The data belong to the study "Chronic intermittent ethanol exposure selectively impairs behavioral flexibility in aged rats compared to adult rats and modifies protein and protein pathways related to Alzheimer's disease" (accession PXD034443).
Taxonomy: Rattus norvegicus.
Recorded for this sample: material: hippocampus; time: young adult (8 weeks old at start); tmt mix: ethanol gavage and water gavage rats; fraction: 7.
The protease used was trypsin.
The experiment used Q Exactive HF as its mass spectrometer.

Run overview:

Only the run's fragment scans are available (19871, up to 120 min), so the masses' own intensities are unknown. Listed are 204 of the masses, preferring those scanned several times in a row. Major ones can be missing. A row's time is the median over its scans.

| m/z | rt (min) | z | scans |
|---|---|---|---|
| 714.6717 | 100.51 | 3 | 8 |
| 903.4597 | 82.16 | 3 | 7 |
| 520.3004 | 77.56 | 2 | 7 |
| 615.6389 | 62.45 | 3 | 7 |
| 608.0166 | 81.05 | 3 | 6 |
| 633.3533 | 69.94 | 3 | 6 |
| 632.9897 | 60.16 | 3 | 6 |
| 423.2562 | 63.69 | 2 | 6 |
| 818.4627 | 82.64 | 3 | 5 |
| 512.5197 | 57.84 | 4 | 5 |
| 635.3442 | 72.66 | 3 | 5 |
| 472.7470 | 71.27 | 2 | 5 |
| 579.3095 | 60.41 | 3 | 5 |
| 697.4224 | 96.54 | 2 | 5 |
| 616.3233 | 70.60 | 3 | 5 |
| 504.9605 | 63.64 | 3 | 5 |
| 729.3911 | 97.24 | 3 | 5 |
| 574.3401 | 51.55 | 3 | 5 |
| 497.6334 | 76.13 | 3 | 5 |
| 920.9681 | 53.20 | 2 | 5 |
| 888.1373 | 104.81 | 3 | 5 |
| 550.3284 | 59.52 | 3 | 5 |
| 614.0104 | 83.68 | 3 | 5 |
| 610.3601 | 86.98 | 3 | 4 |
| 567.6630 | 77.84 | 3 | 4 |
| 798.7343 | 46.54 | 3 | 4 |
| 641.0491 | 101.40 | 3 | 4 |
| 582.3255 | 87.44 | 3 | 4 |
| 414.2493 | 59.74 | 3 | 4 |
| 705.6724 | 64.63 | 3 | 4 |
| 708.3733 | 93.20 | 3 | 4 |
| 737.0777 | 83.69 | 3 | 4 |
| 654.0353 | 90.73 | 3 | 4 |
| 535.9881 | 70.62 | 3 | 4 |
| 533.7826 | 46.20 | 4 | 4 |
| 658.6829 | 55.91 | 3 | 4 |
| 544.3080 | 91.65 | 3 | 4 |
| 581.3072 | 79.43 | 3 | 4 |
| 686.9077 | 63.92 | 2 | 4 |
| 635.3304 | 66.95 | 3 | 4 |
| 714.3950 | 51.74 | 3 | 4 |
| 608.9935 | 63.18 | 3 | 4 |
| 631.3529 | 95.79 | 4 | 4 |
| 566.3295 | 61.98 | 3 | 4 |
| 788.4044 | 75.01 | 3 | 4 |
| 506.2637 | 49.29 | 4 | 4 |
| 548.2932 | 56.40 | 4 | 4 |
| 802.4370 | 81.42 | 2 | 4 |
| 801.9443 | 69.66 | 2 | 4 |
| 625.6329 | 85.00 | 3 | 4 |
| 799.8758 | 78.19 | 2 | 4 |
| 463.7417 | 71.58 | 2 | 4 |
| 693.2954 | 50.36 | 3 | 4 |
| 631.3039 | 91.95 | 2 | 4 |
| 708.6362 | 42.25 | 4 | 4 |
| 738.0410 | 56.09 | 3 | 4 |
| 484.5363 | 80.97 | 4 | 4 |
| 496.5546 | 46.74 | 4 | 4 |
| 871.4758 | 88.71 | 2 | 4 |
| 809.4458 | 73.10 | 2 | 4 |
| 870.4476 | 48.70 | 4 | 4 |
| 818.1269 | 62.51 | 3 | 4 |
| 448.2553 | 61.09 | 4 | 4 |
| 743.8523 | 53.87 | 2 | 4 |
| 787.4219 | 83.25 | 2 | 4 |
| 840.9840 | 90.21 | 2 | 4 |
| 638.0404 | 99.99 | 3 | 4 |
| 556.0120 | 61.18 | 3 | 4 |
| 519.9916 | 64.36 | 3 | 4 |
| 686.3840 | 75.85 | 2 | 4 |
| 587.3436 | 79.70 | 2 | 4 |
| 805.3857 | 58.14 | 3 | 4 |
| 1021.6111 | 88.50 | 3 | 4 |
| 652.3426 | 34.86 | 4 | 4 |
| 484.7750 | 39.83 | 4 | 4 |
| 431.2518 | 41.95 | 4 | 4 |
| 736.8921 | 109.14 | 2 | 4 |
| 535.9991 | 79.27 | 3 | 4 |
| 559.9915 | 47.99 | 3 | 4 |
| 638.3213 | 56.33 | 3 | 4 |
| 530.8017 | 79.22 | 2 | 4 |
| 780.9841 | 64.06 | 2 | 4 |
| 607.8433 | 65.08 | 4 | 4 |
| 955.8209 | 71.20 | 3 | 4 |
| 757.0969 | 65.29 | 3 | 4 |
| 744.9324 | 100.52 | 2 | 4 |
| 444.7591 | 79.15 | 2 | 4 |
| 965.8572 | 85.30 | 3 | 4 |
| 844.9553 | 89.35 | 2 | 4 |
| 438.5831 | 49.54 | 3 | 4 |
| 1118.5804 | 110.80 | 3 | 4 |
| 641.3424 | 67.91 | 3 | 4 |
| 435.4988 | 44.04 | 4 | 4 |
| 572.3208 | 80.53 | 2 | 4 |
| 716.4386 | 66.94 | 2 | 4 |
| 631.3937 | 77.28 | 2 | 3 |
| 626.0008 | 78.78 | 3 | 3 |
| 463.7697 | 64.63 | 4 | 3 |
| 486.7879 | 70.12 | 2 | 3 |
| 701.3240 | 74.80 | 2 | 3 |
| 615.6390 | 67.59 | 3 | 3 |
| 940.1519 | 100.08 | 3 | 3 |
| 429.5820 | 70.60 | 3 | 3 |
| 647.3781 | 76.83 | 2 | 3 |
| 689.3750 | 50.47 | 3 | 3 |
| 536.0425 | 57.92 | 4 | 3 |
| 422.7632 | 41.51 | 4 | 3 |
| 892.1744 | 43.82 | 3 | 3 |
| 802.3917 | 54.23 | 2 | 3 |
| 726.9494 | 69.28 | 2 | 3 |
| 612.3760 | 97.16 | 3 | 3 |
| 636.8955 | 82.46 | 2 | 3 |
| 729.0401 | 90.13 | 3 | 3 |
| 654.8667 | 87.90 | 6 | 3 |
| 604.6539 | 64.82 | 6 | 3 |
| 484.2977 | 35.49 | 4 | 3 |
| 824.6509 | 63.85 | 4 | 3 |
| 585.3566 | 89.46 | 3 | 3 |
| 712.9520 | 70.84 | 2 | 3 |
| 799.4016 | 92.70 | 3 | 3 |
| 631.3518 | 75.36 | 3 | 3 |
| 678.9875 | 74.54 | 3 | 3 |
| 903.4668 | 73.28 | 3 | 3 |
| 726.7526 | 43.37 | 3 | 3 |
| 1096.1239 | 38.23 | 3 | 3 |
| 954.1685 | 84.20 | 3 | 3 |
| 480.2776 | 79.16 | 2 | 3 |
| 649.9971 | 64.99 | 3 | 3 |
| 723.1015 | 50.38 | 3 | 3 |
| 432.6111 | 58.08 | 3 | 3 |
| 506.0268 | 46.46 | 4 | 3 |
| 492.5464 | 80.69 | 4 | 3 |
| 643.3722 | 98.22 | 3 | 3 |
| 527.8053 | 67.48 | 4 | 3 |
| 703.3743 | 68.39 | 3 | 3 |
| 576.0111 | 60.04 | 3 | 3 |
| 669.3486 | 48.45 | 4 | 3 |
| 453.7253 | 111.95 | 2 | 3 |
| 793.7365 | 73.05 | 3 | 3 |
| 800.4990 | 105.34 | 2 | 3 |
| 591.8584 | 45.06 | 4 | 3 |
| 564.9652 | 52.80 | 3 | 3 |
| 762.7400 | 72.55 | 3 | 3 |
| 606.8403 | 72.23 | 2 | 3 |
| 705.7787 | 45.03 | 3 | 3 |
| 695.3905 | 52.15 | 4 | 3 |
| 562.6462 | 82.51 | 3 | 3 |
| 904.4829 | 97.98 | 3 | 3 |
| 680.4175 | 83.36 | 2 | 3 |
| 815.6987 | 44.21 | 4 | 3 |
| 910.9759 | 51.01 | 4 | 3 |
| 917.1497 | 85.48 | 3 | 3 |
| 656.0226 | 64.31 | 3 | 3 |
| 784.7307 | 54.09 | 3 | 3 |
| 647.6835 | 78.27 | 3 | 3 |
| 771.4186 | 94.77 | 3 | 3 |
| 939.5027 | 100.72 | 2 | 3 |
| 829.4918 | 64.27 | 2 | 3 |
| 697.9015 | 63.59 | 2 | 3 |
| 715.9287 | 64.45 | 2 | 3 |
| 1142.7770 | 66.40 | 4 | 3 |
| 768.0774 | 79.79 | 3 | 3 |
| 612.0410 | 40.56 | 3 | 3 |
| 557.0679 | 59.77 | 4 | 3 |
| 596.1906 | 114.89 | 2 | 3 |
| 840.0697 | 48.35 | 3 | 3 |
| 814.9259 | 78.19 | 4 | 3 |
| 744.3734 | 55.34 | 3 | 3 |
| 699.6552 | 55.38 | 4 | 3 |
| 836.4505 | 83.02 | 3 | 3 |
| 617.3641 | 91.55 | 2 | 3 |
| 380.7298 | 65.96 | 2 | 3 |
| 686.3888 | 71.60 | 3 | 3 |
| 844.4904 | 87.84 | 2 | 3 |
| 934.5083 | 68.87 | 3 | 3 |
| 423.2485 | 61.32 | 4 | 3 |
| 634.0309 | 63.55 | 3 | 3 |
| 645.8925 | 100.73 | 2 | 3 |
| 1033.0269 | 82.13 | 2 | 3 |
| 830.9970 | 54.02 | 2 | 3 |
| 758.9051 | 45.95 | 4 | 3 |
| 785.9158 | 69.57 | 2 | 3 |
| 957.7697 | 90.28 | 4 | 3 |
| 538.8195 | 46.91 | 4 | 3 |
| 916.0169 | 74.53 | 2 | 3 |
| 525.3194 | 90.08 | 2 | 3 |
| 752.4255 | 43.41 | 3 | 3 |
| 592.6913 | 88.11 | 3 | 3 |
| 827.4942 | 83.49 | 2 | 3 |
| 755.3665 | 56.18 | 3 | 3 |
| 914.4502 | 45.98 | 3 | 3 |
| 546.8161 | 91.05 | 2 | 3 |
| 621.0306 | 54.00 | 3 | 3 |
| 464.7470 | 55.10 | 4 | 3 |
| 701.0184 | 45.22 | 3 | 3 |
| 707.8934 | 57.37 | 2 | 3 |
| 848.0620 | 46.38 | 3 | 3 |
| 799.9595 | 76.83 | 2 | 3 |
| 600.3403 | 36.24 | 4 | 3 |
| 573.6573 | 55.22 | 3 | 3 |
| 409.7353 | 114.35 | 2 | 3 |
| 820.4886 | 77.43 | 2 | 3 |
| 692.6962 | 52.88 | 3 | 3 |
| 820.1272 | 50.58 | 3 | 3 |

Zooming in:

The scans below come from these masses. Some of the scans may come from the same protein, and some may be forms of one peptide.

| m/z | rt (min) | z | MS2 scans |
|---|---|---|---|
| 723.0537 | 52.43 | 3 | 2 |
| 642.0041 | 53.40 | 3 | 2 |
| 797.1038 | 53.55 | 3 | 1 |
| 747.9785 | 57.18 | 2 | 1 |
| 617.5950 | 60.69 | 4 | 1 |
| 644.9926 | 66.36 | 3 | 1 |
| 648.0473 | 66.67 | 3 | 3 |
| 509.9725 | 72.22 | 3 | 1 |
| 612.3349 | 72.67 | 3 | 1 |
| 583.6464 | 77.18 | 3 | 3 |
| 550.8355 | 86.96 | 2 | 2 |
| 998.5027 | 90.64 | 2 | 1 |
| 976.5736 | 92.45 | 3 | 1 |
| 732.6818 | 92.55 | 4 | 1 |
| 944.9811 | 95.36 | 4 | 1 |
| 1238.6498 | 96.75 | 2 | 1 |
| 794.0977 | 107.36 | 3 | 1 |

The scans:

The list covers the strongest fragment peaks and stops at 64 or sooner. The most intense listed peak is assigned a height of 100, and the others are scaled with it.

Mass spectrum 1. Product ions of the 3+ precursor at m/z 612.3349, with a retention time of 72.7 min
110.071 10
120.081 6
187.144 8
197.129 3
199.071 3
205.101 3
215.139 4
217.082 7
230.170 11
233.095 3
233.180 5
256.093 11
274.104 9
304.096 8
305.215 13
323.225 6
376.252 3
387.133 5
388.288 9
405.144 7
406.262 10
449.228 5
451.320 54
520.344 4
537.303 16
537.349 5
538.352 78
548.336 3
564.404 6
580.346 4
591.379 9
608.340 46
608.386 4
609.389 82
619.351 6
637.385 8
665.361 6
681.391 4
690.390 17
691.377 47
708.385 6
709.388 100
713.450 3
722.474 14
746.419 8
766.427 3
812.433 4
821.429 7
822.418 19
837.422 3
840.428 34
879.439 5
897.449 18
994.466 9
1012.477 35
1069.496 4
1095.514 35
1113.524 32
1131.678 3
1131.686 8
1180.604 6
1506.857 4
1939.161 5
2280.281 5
Annotated peaks:
451.320: y1 +K(+304.21)
538.352: y2 +S
609.389: y3 +A
722.474: y4 +L
406.262: b1 +(+304.21)-T
537.303: b2 +M
608.340: b3 +A
709.388: b4 +T
840.428: b5 +M
897.449: b6 +G
1012.477: b7 +D
1113.524: b8 +T
520.344: y2-H2O
591.379: y3-H2O
691.377: b4-H2O
822.418: b5-H2O
879.439: b6-H2O
994.466: b7-H2O
1095.514: b8-H2O
580.346: a3
681.391: a4
812.433: a5
187.144: int TL-CO
197.129: int TL-H2O
199.071: int DT-H2O
205.101: int TM-CO
215.139: int TL
217.082: int DT
233.095: int TM
256.093: int GDT-H2O
274.104: int GDT
304.096: int MGD
405.144: int TMGD
305.215: tag ion
Assignment: (+304.21)-TMATMGDTLASK(+304.21)
Probability: 0.99
Other possibilities: none
Source protein: Protein transport protein sec16 (Sec16a, A0A8I5ZTA3)

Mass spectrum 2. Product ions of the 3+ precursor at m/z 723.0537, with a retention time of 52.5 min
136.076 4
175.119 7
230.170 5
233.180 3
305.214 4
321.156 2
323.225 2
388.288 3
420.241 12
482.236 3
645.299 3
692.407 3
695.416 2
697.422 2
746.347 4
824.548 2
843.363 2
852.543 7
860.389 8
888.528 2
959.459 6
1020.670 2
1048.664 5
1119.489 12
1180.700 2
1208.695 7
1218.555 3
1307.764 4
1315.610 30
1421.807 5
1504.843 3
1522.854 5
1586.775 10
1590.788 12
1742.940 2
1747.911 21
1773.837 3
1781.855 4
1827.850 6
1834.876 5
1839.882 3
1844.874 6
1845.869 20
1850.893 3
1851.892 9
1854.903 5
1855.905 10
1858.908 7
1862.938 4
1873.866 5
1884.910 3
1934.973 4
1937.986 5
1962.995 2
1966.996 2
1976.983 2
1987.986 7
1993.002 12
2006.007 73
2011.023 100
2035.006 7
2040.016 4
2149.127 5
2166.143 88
Annotated peaks:
175.119: y1 +R
482.236: y4 +GSY
645.299: y5 +Y
746.347: y6 +T
860.389: y7 +N
959.459: y8 +V
1119.489: y9 +C(+57.02)
1218.555: y10 +V
1315.610: y11 +P
1747.911: y12 +K(+304.21)
420.241: b1 +(+304.21)-D
852.543: b2 +K(+304.21)
1048.664: b4 +PV
1208.695: b5 +C(+57.02)
1307.764: b6 +V
1421.807: b7 +N
1522.854: b8 +T
1742.940: b10 +YG
321.156: y2-NH3
843.363: y7-NH3
1504.843: b8-H2O
824.548: a2
1020.670: a4
1180.700: a5
136.076: imm. Y
305.214: tag ion
Assignment: (+304.21)-DK(+304.21)PVC(+57.02)VNTYGSYR
Probability: 0.99
Other possibilities: none
Source protein: Cartilage acidic protein 1 (Crtac1, A0A096MJG4)

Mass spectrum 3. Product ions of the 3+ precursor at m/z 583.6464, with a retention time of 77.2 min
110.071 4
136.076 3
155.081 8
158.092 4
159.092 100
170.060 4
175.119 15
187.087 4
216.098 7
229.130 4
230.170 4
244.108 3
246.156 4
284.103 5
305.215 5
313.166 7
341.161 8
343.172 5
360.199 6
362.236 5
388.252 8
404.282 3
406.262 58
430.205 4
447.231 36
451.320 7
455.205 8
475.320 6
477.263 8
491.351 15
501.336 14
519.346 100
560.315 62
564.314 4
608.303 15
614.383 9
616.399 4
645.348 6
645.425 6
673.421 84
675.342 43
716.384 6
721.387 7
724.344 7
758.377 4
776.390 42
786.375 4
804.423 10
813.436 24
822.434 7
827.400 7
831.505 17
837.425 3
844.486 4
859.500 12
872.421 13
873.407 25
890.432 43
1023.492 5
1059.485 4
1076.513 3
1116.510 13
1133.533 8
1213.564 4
Annotated peaks:
175.119: y1 +R
246.156: y2 +A
360.199: y3 +N
447.231: y4 +S
560.315: y5 +I
675.342: y6 +D
776.390: y7 +T
890.432: y8 +N
1076.513: y9 +W
1133.533: y10 +G
406.262: b1 +(+304.21)-T
519.346: b2 +L
616.399: b3 +P
673.421: b4 +G
859.500: b5 +W
158.092: y1-NH3
229.130: y2-NH3
343.172: y3-NH3
430.205: y4-NH3
758.377: y7-H2O
872.421: y8-H2O
873.407: y8-NH3
1059.485: y9-NH3
1116.510: y10-NH3
1213.564: y11-NH3
501.336: b2-H2O
491.351: a2
645.425: a4
831.505: a5
155.081: int PG
216.098: int NT
244.108: int GW
341.161: int PGW
455.205: int PGWN
159.092: imm. W
305.215: tag ion
Assignment: (+304.21)-TLPGWNTDISNAR
Probability: 0.99
Other possibilities: none
Source protein: Adenylosuccinate synthetase isozyme 2 (Adss2, A6JGD7)

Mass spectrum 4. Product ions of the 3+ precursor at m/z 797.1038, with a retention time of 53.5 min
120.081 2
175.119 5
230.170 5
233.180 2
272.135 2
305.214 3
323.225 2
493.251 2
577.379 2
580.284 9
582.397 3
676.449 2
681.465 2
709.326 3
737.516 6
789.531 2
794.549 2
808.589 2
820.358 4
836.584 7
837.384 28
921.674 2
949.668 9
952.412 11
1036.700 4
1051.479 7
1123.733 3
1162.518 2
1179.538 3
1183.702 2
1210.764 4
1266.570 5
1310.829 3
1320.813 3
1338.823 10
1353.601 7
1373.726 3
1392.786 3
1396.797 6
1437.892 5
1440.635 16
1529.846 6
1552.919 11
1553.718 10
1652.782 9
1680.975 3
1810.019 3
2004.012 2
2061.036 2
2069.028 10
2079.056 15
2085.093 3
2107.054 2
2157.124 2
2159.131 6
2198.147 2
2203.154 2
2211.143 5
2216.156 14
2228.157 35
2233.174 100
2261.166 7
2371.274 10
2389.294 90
Annotated peaks:
175.119: y1 +R
493.251: y4 +GFN
580.284: y5 +S
709.326: y6 +E
837.384: y7 +Q
952.412: y8 +D
1051.479: y9 +V
1179.538: y10 +Q
1266.570: y11 +S
1353.601: y12 +S
1440.635: y13 +S
1553.718: y14 +I
1652.782: y15 +V
737.516: b1 +(+304.21)-K(+304.21)
836.584: b2 +V
949.668: b3 +I
1036.700: b4 +S
1123.733: b5 +S
1210.764: b6 +S
1338.823: b7 +Q
1437.892: b8 +V
1552.919: b9 +D
1680.975: b10 +Q
1810.019: b11 +E
272.135: y2-NH3
820.358: y7-NH3
1162.518: y10-NH3
1320.813: b7-H2O
2198.147: b15-NH3
808.589: a2
921.674: a3
1310.829: a7
2389.294: precursor
120.081: imm. F
305.214: tag ion
Assignment: (+304.21)-K(+304.21)VISSSQVDQESGFNR
Probability: 0.99
Other possibilities: none
Source protein: E3 ubiquitin-protein ligase Praja-2 (Pja2, Q63364)

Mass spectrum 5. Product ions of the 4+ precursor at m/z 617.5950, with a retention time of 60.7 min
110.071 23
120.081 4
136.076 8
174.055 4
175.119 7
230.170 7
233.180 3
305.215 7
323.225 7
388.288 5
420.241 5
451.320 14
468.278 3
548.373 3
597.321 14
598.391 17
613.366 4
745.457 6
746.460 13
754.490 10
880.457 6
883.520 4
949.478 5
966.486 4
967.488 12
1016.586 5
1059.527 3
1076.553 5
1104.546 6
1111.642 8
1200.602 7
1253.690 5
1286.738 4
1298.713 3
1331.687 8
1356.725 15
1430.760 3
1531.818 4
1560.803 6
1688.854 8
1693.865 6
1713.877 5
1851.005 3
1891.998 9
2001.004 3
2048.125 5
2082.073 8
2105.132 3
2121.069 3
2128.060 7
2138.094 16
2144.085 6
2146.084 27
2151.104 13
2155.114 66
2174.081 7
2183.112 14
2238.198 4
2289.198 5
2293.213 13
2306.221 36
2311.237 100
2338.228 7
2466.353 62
Annotated peaks:
175.119: y1 +R
754.490: y3 +K(+304.21)F
1016.586: y5 +FD
1356.725: y8 +PNE
2048.125: y11 +VC(+57.02)K(+304.21)
420.241: b1 +(+304.21)-D
1111.642: b4 +VC(+57.02)K(+304.21)
1713.877: b9
120.081: imm. F
305.215: tag ion
Assignment: (+304.21)-DVC(+57.02)K(+304.21)PNEFDK(+304.21)FR
Probability: 0.90
Other possibilities: none
Source protein: Protein Shroom2 (Shroom2, Q7TP36)

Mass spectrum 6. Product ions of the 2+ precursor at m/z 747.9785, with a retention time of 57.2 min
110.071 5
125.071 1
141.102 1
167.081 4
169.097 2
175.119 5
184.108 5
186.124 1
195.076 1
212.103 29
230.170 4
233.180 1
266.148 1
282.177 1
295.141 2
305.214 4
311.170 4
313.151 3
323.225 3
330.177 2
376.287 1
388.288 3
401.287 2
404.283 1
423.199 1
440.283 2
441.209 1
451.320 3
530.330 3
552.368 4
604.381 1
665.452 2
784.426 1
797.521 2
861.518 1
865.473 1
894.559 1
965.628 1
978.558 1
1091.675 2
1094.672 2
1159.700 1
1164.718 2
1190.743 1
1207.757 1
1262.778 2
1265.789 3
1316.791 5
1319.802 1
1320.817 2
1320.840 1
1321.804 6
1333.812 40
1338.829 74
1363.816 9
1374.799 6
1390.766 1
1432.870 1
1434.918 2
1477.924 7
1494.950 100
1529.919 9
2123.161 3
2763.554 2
Annotated peaks:
175.119: y1 +R
401.287: y3 +LL
530.330: y4 +E
1091.675: y6 +K(+304.21)E
404.283: b1 +(+304.21)-V
965.628: b3 +K(+304.21)E
1094.672: b4 +E
1207.757: b5 +L
604.381: b5++
1320.840: b6 +L
376.287: a1
1494.950: precursor
305.214: tag ion
Assignment: (+304.21)-VK(+304.21)EELLR
Probability: 0.90
Other possibilities: none
Source protein: Peptide-N(4)-(N-acetyl-beta-glucosaminyl)asparagine amidase (Ngly1, Q5XI55)

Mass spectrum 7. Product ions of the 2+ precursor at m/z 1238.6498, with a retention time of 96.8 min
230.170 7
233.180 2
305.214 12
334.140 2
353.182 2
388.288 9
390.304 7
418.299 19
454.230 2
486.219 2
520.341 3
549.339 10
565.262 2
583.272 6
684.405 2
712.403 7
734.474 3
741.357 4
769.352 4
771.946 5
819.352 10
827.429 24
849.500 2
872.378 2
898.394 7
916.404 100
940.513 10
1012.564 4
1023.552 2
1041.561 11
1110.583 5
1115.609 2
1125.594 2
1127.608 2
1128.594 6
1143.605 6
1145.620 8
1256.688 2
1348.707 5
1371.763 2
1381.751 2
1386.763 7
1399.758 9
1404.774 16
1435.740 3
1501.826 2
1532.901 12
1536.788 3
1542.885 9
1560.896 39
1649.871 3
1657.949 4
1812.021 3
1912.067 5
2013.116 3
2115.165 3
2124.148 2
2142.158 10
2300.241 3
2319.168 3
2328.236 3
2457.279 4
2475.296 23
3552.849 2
Annotated peaks:
334.140: y2 +WE
819.352: y7
916.404: y8 +P
1348.707: y9 +K(+304.21)
1435.740: y10 +S
1536.788: y11 +T
1649.871: y12 +L
418.299: b1 +(+304.21)-I
549.339: b2 +M
712.403: b3 +Y
827.429: b4 +D
940.513: b5 +L
1041.561: b6 +T
1128.594: b7 +S
1560.896: b8 +K(+304.21)
1657.949: b9 +P
1812.021: b11 +PG
898.394: y8-H2O
1023.552: b6-H2O
1110.583: b7-H2O
1542.885: b8-H2O
771.946: b8-H2O++
390.304: a1
684.405: a3
1532.901: a8
353.182: int PPGT
454.230: int PPGTT
486.219: int PGTTE
520.341: int SK(+304.21)
583.272: int PPGTTE
734.474: int LTSK(+304.21)
305.214: tag ion
Assignment: (+304.21)-IMYDLTSK(+304.21)PPGTTEWE
Probability: 0.99
Other possibilities: none
Source protein: GMP synthase [glutamine-hydrolyzing] (Gmps, Q4V7C6)

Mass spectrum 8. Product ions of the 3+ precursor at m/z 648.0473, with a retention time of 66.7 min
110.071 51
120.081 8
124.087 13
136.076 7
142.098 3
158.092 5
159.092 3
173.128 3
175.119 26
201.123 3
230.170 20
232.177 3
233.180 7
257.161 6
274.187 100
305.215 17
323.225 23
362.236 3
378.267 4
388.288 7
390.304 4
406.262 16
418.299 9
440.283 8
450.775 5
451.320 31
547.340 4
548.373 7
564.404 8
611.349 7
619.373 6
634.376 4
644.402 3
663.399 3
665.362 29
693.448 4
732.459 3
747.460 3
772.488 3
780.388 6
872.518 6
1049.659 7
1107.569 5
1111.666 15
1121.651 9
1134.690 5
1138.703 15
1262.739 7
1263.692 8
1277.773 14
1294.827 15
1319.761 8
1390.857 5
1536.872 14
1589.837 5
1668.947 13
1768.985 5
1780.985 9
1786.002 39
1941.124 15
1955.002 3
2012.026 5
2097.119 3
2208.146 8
Annotated peaks:
175.119: y1 +R
274.187: y2 +V
665.362: y5 +LYD
780.388: y6 +D
1536.872: y10
406.262: b1 +(+304.21)-T
1049.659: b4 +PNK(+304.21)
1277.773: b6 +ID
1390.857: b7 +L
1668.947: b9 +YD
158.092: y1-NH3
257.161: y2-NH3
378.267: a1
644.402: int PNK(+304.21)
872.518: int PNK(+304.21)ID
136.076: imm. Y
305.215: tag ion
Assignment: (+304.21)-TPNK(+304.21)IDLYDVR
Probability: 0.99
Other possibilities: none
Source protein: Voltage-dependent calcium channel subunit alpha-2/delta-1 (Cacna2d1, P54290)

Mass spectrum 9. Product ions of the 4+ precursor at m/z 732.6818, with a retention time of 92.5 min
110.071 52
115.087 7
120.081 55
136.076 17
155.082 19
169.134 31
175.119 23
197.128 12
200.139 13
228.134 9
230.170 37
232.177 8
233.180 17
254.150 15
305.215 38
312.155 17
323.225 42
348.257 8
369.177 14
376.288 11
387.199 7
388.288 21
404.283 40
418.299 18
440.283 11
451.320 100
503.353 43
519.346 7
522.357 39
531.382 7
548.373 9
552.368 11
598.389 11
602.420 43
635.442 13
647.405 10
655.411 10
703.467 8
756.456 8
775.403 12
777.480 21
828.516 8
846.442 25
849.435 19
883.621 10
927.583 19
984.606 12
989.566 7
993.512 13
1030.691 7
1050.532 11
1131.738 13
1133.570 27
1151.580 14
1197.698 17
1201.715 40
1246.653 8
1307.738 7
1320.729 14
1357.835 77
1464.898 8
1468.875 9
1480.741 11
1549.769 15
Annotated peaks:
451.320: y1 +K(+304.21)
883.621: y2 +K(+304.21)
1030.691: y3 +F
1131.738: y4 +T
1357.835: y6 +PE
404.283: b1 +(+304.21)-V
503.353: b2 +V
602.420: b3 +V
828.516: b5 +EP
927.583: b6 +V
984.606: b7 +G
1468.875: y7-NH3
376.288: a1
254.150: int PVG
312.155: int PVD
369.177: int GPVD
120.081: imm. F
305.215: tag ion
Assignment: (+304.21)-VVVEPVGPVDFQPETFK(+304.21)K(+304.21)
Probability: 0.99
Other possibilities: none
Source protein: Large ribosomal subunit protein mL37 (Mrpl37, Q6AXT0)

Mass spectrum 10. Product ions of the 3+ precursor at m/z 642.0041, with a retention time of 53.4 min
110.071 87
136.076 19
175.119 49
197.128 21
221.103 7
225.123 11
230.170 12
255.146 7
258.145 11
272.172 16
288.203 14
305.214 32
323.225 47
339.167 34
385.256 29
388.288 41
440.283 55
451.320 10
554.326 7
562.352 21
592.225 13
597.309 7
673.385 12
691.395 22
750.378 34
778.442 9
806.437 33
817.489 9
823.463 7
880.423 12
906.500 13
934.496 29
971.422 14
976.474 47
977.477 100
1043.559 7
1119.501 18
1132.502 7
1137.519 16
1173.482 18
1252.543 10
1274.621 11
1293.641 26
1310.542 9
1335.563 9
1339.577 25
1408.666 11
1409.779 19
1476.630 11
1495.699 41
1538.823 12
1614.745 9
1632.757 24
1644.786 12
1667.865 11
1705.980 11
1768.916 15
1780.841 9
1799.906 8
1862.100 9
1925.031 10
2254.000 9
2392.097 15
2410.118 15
Annotated peaks:
175.119: y1 +R
272.172: y2 +P
385.256: y3 +I
750.378: y6 +SYD
976.474: y8 +PE
258.145: b3 +SGL
255.146: y2-NH3
136.076: imm. Y
305.214: tag ion
Assignment: SGLEEK(+304.21)PESYDIPR
Probability: 0.85
Other possibilities: none
Source protein: COX15 homolog, cytochrome c oxidase assembly protein (Yeast), isoform CRA_a (Cox15, A6JHD6)

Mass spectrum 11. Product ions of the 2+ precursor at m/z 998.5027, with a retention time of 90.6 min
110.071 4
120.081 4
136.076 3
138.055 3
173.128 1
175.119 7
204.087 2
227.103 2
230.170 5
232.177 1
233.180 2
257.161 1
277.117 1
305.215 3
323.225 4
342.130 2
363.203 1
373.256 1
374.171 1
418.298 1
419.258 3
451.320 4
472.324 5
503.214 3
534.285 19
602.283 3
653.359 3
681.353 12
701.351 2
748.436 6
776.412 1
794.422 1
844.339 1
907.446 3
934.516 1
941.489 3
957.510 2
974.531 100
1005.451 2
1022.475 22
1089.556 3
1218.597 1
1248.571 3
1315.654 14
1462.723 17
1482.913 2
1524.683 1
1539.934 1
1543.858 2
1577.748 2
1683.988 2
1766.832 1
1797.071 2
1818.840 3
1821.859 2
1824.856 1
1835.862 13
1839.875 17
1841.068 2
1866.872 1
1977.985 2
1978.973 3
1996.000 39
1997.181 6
Annotated peaks:
175.119: y1 +R
373.256: y3 +VV
472.324: y4 +V
748.436: y6 +FE
974.531: y8 +PE
1089.556: y9 +D
1218.597: y10 +E
1315.654: y11 +P
1462.723: y12 +F
1577.748: y13 +D
419.258: b1 +(+304.21)-N
534.285: b2 +D
681.353: b3 +F
907.446: b5 +PE
1022.475: b6 +D
1248.571: b8 +PE
1524.683: b10 +FE
257.161: y2-NH3
957.510: y8-NH3
1005.451: b6-NH3
653.359: a3
1996.000: precursor
227.103: int PE
277.117: int EF
342.130: int PED
374.171: int FPE
503.214: int PEFE
602.283: int PEFEV
701.351: int PEFEVV
120.081: imm. F
305.215: tag ion
Assignment: (+304.21)-NDFPEDPEFEVVVR
Probability: 0.99
Other possibilities: none
Source protein: Phosphatidylinositol 4-kinase type 2-alpha (Pi4k2a, Q99M64)

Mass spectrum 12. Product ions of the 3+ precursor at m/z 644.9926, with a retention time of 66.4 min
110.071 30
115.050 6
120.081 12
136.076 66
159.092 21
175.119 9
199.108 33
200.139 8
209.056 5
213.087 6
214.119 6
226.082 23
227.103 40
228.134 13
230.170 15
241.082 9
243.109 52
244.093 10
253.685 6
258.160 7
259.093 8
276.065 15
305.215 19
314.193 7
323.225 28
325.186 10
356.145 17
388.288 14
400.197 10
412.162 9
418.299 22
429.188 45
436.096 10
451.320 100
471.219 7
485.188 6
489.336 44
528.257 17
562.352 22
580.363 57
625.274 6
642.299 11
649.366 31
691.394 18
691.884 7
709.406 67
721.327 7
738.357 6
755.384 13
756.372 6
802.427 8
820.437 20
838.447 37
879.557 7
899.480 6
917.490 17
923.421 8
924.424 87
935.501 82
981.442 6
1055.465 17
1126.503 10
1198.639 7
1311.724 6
Annotated peaks:
451.320: y1 +K(+304.21)
580.363: y2 +E
709.406: y3 +E
838.447: y4 +E
935.501: y5 +P
243.109: b2 +NQ
429.188: b3 +W
528.257: b4 +V
642.299: b5 +N
755.384: b6 +L
562.352: y2-H2O
691.394: y3-H2O
820.437: y4-H2O
917.490: y5-H2O
226.082: b2-NH3
412.162: b3-NH3
625.274: b5-NH3
738.357: b6-NH3
981.442: b8-NH3
199.108: int EP-CO
200.139: int NL-CO
214.119: int VN
227.103: int EP
228.134: int NL
241.082: int EE-H2O
244.093: int NE
259.093: int EE
356.145: int EPE
400.197: int WVN
471.219: int NLNE
485.188: int EPEE
159.092: imm. W
305.215: tag ion
Assignment: NQWVNLNEPEEEK(+304.21)
Probability: 0.99
Other possibilities: none
Source protein: Protein transport protein sec16 (Sec16a, A0A8I5ZTA3)

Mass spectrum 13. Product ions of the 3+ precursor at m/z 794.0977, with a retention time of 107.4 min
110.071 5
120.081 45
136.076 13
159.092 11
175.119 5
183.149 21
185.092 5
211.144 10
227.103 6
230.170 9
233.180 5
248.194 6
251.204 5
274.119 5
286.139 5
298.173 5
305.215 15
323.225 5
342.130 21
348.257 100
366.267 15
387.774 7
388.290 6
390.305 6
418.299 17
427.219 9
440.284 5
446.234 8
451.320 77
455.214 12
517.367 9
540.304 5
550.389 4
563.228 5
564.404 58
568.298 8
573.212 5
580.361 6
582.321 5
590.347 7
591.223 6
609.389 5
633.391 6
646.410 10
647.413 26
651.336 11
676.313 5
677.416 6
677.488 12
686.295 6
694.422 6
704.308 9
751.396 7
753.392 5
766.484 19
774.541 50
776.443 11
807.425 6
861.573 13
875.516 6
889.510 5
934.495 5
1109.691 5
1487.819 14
Annotated peaks:
451.320: y1 +K(+304.21)
564.404: y2 +L
677.488: y3 +I
774.541: y4 +P
387.774: y4++
861.573: y5 +S
1109.691: y7 +TF
591.223: b5
704.308: b6 +I
573.212: b5-H2O
686.295: b6-H2O
563.228: a5
676.313: a6
342.130: int PED
455.214: int IPED
568.298: int PEDLL
120.081: imm. F
159.092: imm. W
305.215: tag ion
Assignment: MGESWIPEDLLTFSPILK(+304.21)
Probability: 0.90
Other possibilities: none
Source protein: COX15 homolog, cytochrome c oxidase assembly protein (Yeast), isoform CRA_a (Cox15, A6JHD6)

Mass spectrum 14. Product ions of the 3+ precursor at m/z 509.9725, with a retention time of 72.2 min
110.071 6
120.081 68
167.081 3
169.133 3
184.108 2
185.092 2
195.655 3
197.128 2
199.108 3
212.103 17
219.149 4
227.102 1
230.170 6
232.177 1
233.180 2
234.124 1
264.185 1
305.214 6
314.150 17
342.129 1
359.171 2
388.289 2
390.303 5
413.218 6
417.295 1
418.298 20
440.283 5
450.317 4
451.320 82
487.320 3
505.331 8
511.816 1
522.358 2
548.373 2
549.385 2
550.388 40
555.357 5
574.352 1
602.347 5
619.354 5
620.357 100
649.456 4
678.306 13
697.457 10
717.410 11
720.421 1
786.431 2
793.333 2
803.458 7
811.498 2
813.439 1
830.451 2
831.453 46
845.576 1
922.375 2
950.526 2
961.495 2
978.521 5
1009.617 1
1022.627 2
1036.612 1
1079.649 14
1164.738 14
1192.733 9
Annotated peaks:
451.320: y1 +K(+304.21)
550.388: y2 +V
697.457: y3 +F
811.498: y4 +N
418.298: b1 +(+304.21)-I
505.331: b2 +S
620.357: b3 +D
717.410: b4 +P
831.453: b5 +N
978.521: b6 +F
487.320: b2-H2O
602.347: b3-H2O
813.439: b5-H2O
961.495: b6-NH3
390.303: a1
803.458: a5
950.526: a6
184.108: int PN-CO
212.103: int PN
359.171: int PNF
120.081: imm. F
305.214: tag ion
Assignment: (+304.21)-ISDPNFVK(+304.21)
Probability: 0.99
Other possibilities: none
Source protein: Phosphatidylinositol 4-kinase type 2-alpha (Pi4k2a, Q99M64)

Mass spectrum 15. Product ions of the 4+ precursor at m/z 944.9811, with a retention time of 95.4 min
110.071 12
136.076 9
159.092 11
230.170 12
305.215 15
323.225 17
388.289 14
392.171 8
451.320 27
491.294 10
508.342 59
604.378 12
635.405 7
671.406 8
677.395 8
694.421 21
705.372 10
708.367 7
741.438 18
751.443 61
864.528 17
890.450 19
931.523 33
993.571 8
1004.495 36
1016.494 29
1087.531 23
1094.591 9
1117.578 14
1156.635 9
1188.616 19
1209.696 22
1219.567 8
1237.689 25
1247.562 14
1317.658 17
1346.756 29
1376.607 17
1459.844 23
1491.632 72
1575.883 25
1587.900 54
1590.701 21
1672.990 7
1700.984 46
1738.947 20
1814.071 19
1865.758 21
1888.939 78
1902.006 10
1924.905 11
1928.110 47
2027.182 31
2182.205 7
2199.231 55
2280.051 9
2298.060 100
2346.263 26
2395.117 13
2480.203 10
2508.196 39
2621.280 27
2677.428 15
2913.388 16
Annotated peaks:
451.320: y1 +K(+304.21)
508.342: y2 +G
694.421: y3 +W
751.443: y4 +G
864.528: y5 +I
993.571: y6 +E
1156.635: y7 +Y
2027.182: y12
491.294: b1 +(+304.21)-W
604.378: b2 +L
741.438: b3 +H
1016.494: b5 +C(+57.02)D
1087.531: b6 +A
1247.562: b7 +C(+57.02)
1376.607: b8 +E
1491.632: b9 +D
1590.701: b10 +V
1865.758: b12 +C(+57.02)D
2298.060: b13 +K(+304.21)
2395.117: b14 +P
2508.196: b15 +L
2621.280: b16 +L
2913.388: b18 +YE
677.395: y3-NH3
2280.051: b13-H2O
1219.567: a7
2480.203: a15
708.367: int C(+57.02)DK(+304.21)
110.071: imm. H
136.076: imm. Y
159.092: imm. W
305.215: tag ion
Assignment: (+304.21)-WLHC(+57.02)DAC(+57.02)EDVC(+57.02)DK(+304.21)PLLYEIGWGK(+304.21)
Probability: 0.99
Other possibilities: none
Source protein: Peptide-N(4)-(N-acetyl-beta-glucosaminyl)asparagine amidase (Ngly1, Q5XI55)

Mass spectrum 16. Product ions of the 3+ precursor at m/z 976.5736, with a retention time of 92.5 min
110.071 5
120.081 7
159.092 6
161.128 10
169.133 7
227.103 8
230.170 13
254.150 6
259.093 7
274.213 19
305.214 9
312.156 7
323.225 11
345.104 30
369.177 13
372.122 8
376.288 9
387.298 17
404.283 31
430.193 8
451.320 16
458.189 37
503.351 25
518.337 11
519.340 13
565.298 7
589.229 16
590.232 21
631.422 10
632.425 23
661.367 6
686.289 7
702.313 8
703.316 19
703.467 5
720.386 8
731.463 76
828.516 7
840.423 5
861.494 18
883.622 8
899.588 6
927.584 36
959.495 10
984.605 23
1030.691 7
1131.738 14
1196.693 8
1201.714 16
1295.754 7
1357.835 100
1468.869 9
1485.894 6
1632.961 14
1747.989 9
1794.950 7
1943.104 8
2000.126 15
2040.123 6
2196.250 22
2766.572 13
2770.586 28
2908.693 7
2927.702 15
The same neutral mass as scan 9, in a different charge state and at about the same time. Recurring here: scan 9's b5, b6, b7, y1, y2, y3, y4 and y6.
Annotated peaks:
451.320: y1 +K(+304.21)
883.622: y2 +K(+304.21)
1030.691: y3 +F
1131.738: y4 +T
1357.835: y6 +PE
1485.894: y7 +Q
1632.961: y8 +F
1747.989: y9 +D
404.283: b1 +(+304.21)-V
503.351: b2 +V
731.463: b4 +VE
828.516: b5 +P
927.584: b6 +V
984.605: b7 +G
1295.754: b10 +PVD
1468.869: y7-NH3
376.288: a1
703.467: a4
899.588: a6
2927.702: precursor
227.103: int EP
254.150: int PVG
312.156: int PVD
369.177: int GPVD
565.298: int PVGPVD
120.081: imm. F
305.214: tag ion
Assignment: (+304.21)-VVVEPVGPVDFQPETFK(+304.21)K(+304.21)
Probability: 0.99
Other possibilities: none
Source protein: Large ribosomal subunit protein mL37 (Mrpl37, Q6AXT0)

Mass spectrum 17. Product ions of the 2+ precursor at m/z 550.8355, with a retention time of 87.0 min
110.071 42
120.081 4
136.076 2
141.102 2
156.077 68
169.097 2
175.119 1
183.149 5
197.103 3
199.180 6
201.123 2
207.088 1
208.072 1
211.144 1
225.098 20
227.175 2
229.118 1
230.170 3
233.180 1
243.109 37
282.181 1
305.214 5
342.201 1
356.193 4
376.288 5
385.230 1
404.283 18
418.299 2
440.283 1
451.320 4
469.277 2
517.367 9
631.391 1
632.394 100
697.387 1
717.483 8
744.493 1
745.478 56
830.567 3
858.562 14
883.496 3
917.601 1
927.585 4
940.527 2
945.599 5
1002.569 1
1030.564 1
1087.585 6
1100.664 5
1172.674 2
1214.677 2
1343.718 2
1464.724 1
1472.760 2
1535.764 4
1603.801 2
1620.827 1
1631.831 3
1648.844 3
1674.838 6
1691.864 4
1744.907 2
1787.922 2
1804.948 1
Annotated peaks:
156.077: y1 +H
243.109: y2 +S
356.193: y3 +I
469.277: y4 +I
697.387: y6 +LD
404.283: b1 +(+304.21)-V
517.367: b2 +L
632.394: b3 +D
745.478: b4 +I
858.562: b5 +I
945.599: b6 +S
225.098: y2-H2O
927.585: b6-H2O
376.288: a1
717.483: a4
830.567: a5
917.601: a6
1100.664: precursor
199.180: int II-CO
201.123: int IS
227.175: int II
229.118: int LD
342.201: int LDI
110.071: imm. H
305.214: tag ion
Assignment: (+304.21)-VLDIISH
Probability: 0.99
Other possibilities: none
Source protein: Large ribosomal subunit protein mL37 (Mrpl37, Q6AXT0)

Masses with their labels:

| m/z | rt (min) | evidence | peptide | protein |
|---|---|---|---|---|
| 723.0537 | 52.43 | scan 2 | (+304.21)-DK(+304.21)PVC(+57.02)VNTYGSYR | Crtac1 |
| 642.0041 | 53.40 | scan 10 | SGLEEK(+304.21)PESYDIPR | Cox15 |
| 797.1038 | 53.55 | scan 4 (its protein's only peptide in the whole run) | (+304.21)-K(+304.21)VISSSQVDQESGFNR | Pja2 (rests on one peptide) |
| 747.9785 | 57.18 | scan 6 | (+304.21)-VK(+304.21)EELLR | Ngly1 |
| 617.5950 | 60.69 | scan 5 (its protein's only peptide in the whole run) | (+304.21)-DVC(+57.02)K(+304.21)PNEFDK(+304.21)FR | Shroom2 (rests on one peptide) |
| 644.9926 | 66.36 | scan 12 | NQWVNLNEPEEEK(+304.21) | Sec16a |
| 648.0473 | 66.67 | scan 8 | (+304.21)-TPNK(+304.21)IDLYDVR | Cacna2d1 |
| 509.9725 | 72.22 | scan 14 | (+304.21)-ISDPNFVK(+304.21) | Pi4k2a |
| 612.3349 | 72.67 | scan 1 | (+304.21)-TMATMGDTLASK(+304.21) | Sec16a |
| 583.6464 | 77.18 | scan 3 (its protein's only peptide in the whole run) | (+304.21)-TLPGWNTDISNAR | Adss2 (rests on one peptide) |
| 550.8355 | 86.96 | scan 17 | (+304.21)-VLDIISH | Mrpl37 |
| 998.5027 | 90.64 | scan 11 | (+304.21)-NDFPEDPEFEVVVR | Pi4k2a |
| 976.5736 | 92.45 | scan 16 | (+304.21)-VVVEPVGPVDFQPETFK(+304.21)K(+304.21) | Mrpl37 |
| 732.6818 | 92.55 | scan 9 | (+304.21)-VVVEPVGPVDFQPETFK(+304.21)K(+304.21) | Mrpl37 |
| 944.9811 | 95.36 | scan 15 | (+304.21)-WLHC(+57.02)DAC(+57.02)EDVC(+57.02)DK(+304.21)PLLYEIGWGK(+304.21) | Ngly1 |
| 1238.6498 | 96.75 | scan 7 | (+304.21)-IMYDLTSK(+304.21)PPGTTEWE | Gmps |
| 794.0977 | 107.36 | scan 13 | MGESWIPEDLLTFSPILK(+304.21) | Cox15 |

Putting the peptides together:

- Scans 1 and 12: 2 peptides of Protein transport protein sec16 (Sec16a, A0A8I5ZTA3). These scans cover residues 1725-1736 and 2146-2158 of its 2366 residues.
- Scans 6 and 15: 2 peptides of Peptide-N(4)-(N-acetyl-beta-glucosaminyl)asparagine amidase (Ngly1, Q5XI55). These scans cover residues 346-368 and 402-408 of its 651 residues.
- Scans 9, 16 and 17: 2 peptides of Large ribosomal subunit protein mL37 (Mrpl37, Q6AXT0). These scans cover residues 154-160 and 396-413 of its 423 residues.
- Scans 10 and 13: 2 peptides of COX15 homolog, cytochrome c oxidase assembly protein (Yeast), isoform CRA_a (Cox15, A6JHD6). These scans cover residues 208-221 and 300-317 of its 414 residues.
- Scans 11 and 14: 2 peptides of Phosphatidylinositol 4-kinase type 2-alpha (Pi4k2a, Q99M64). These scans cover residues 101-114 and 387-394 of its 478 residues.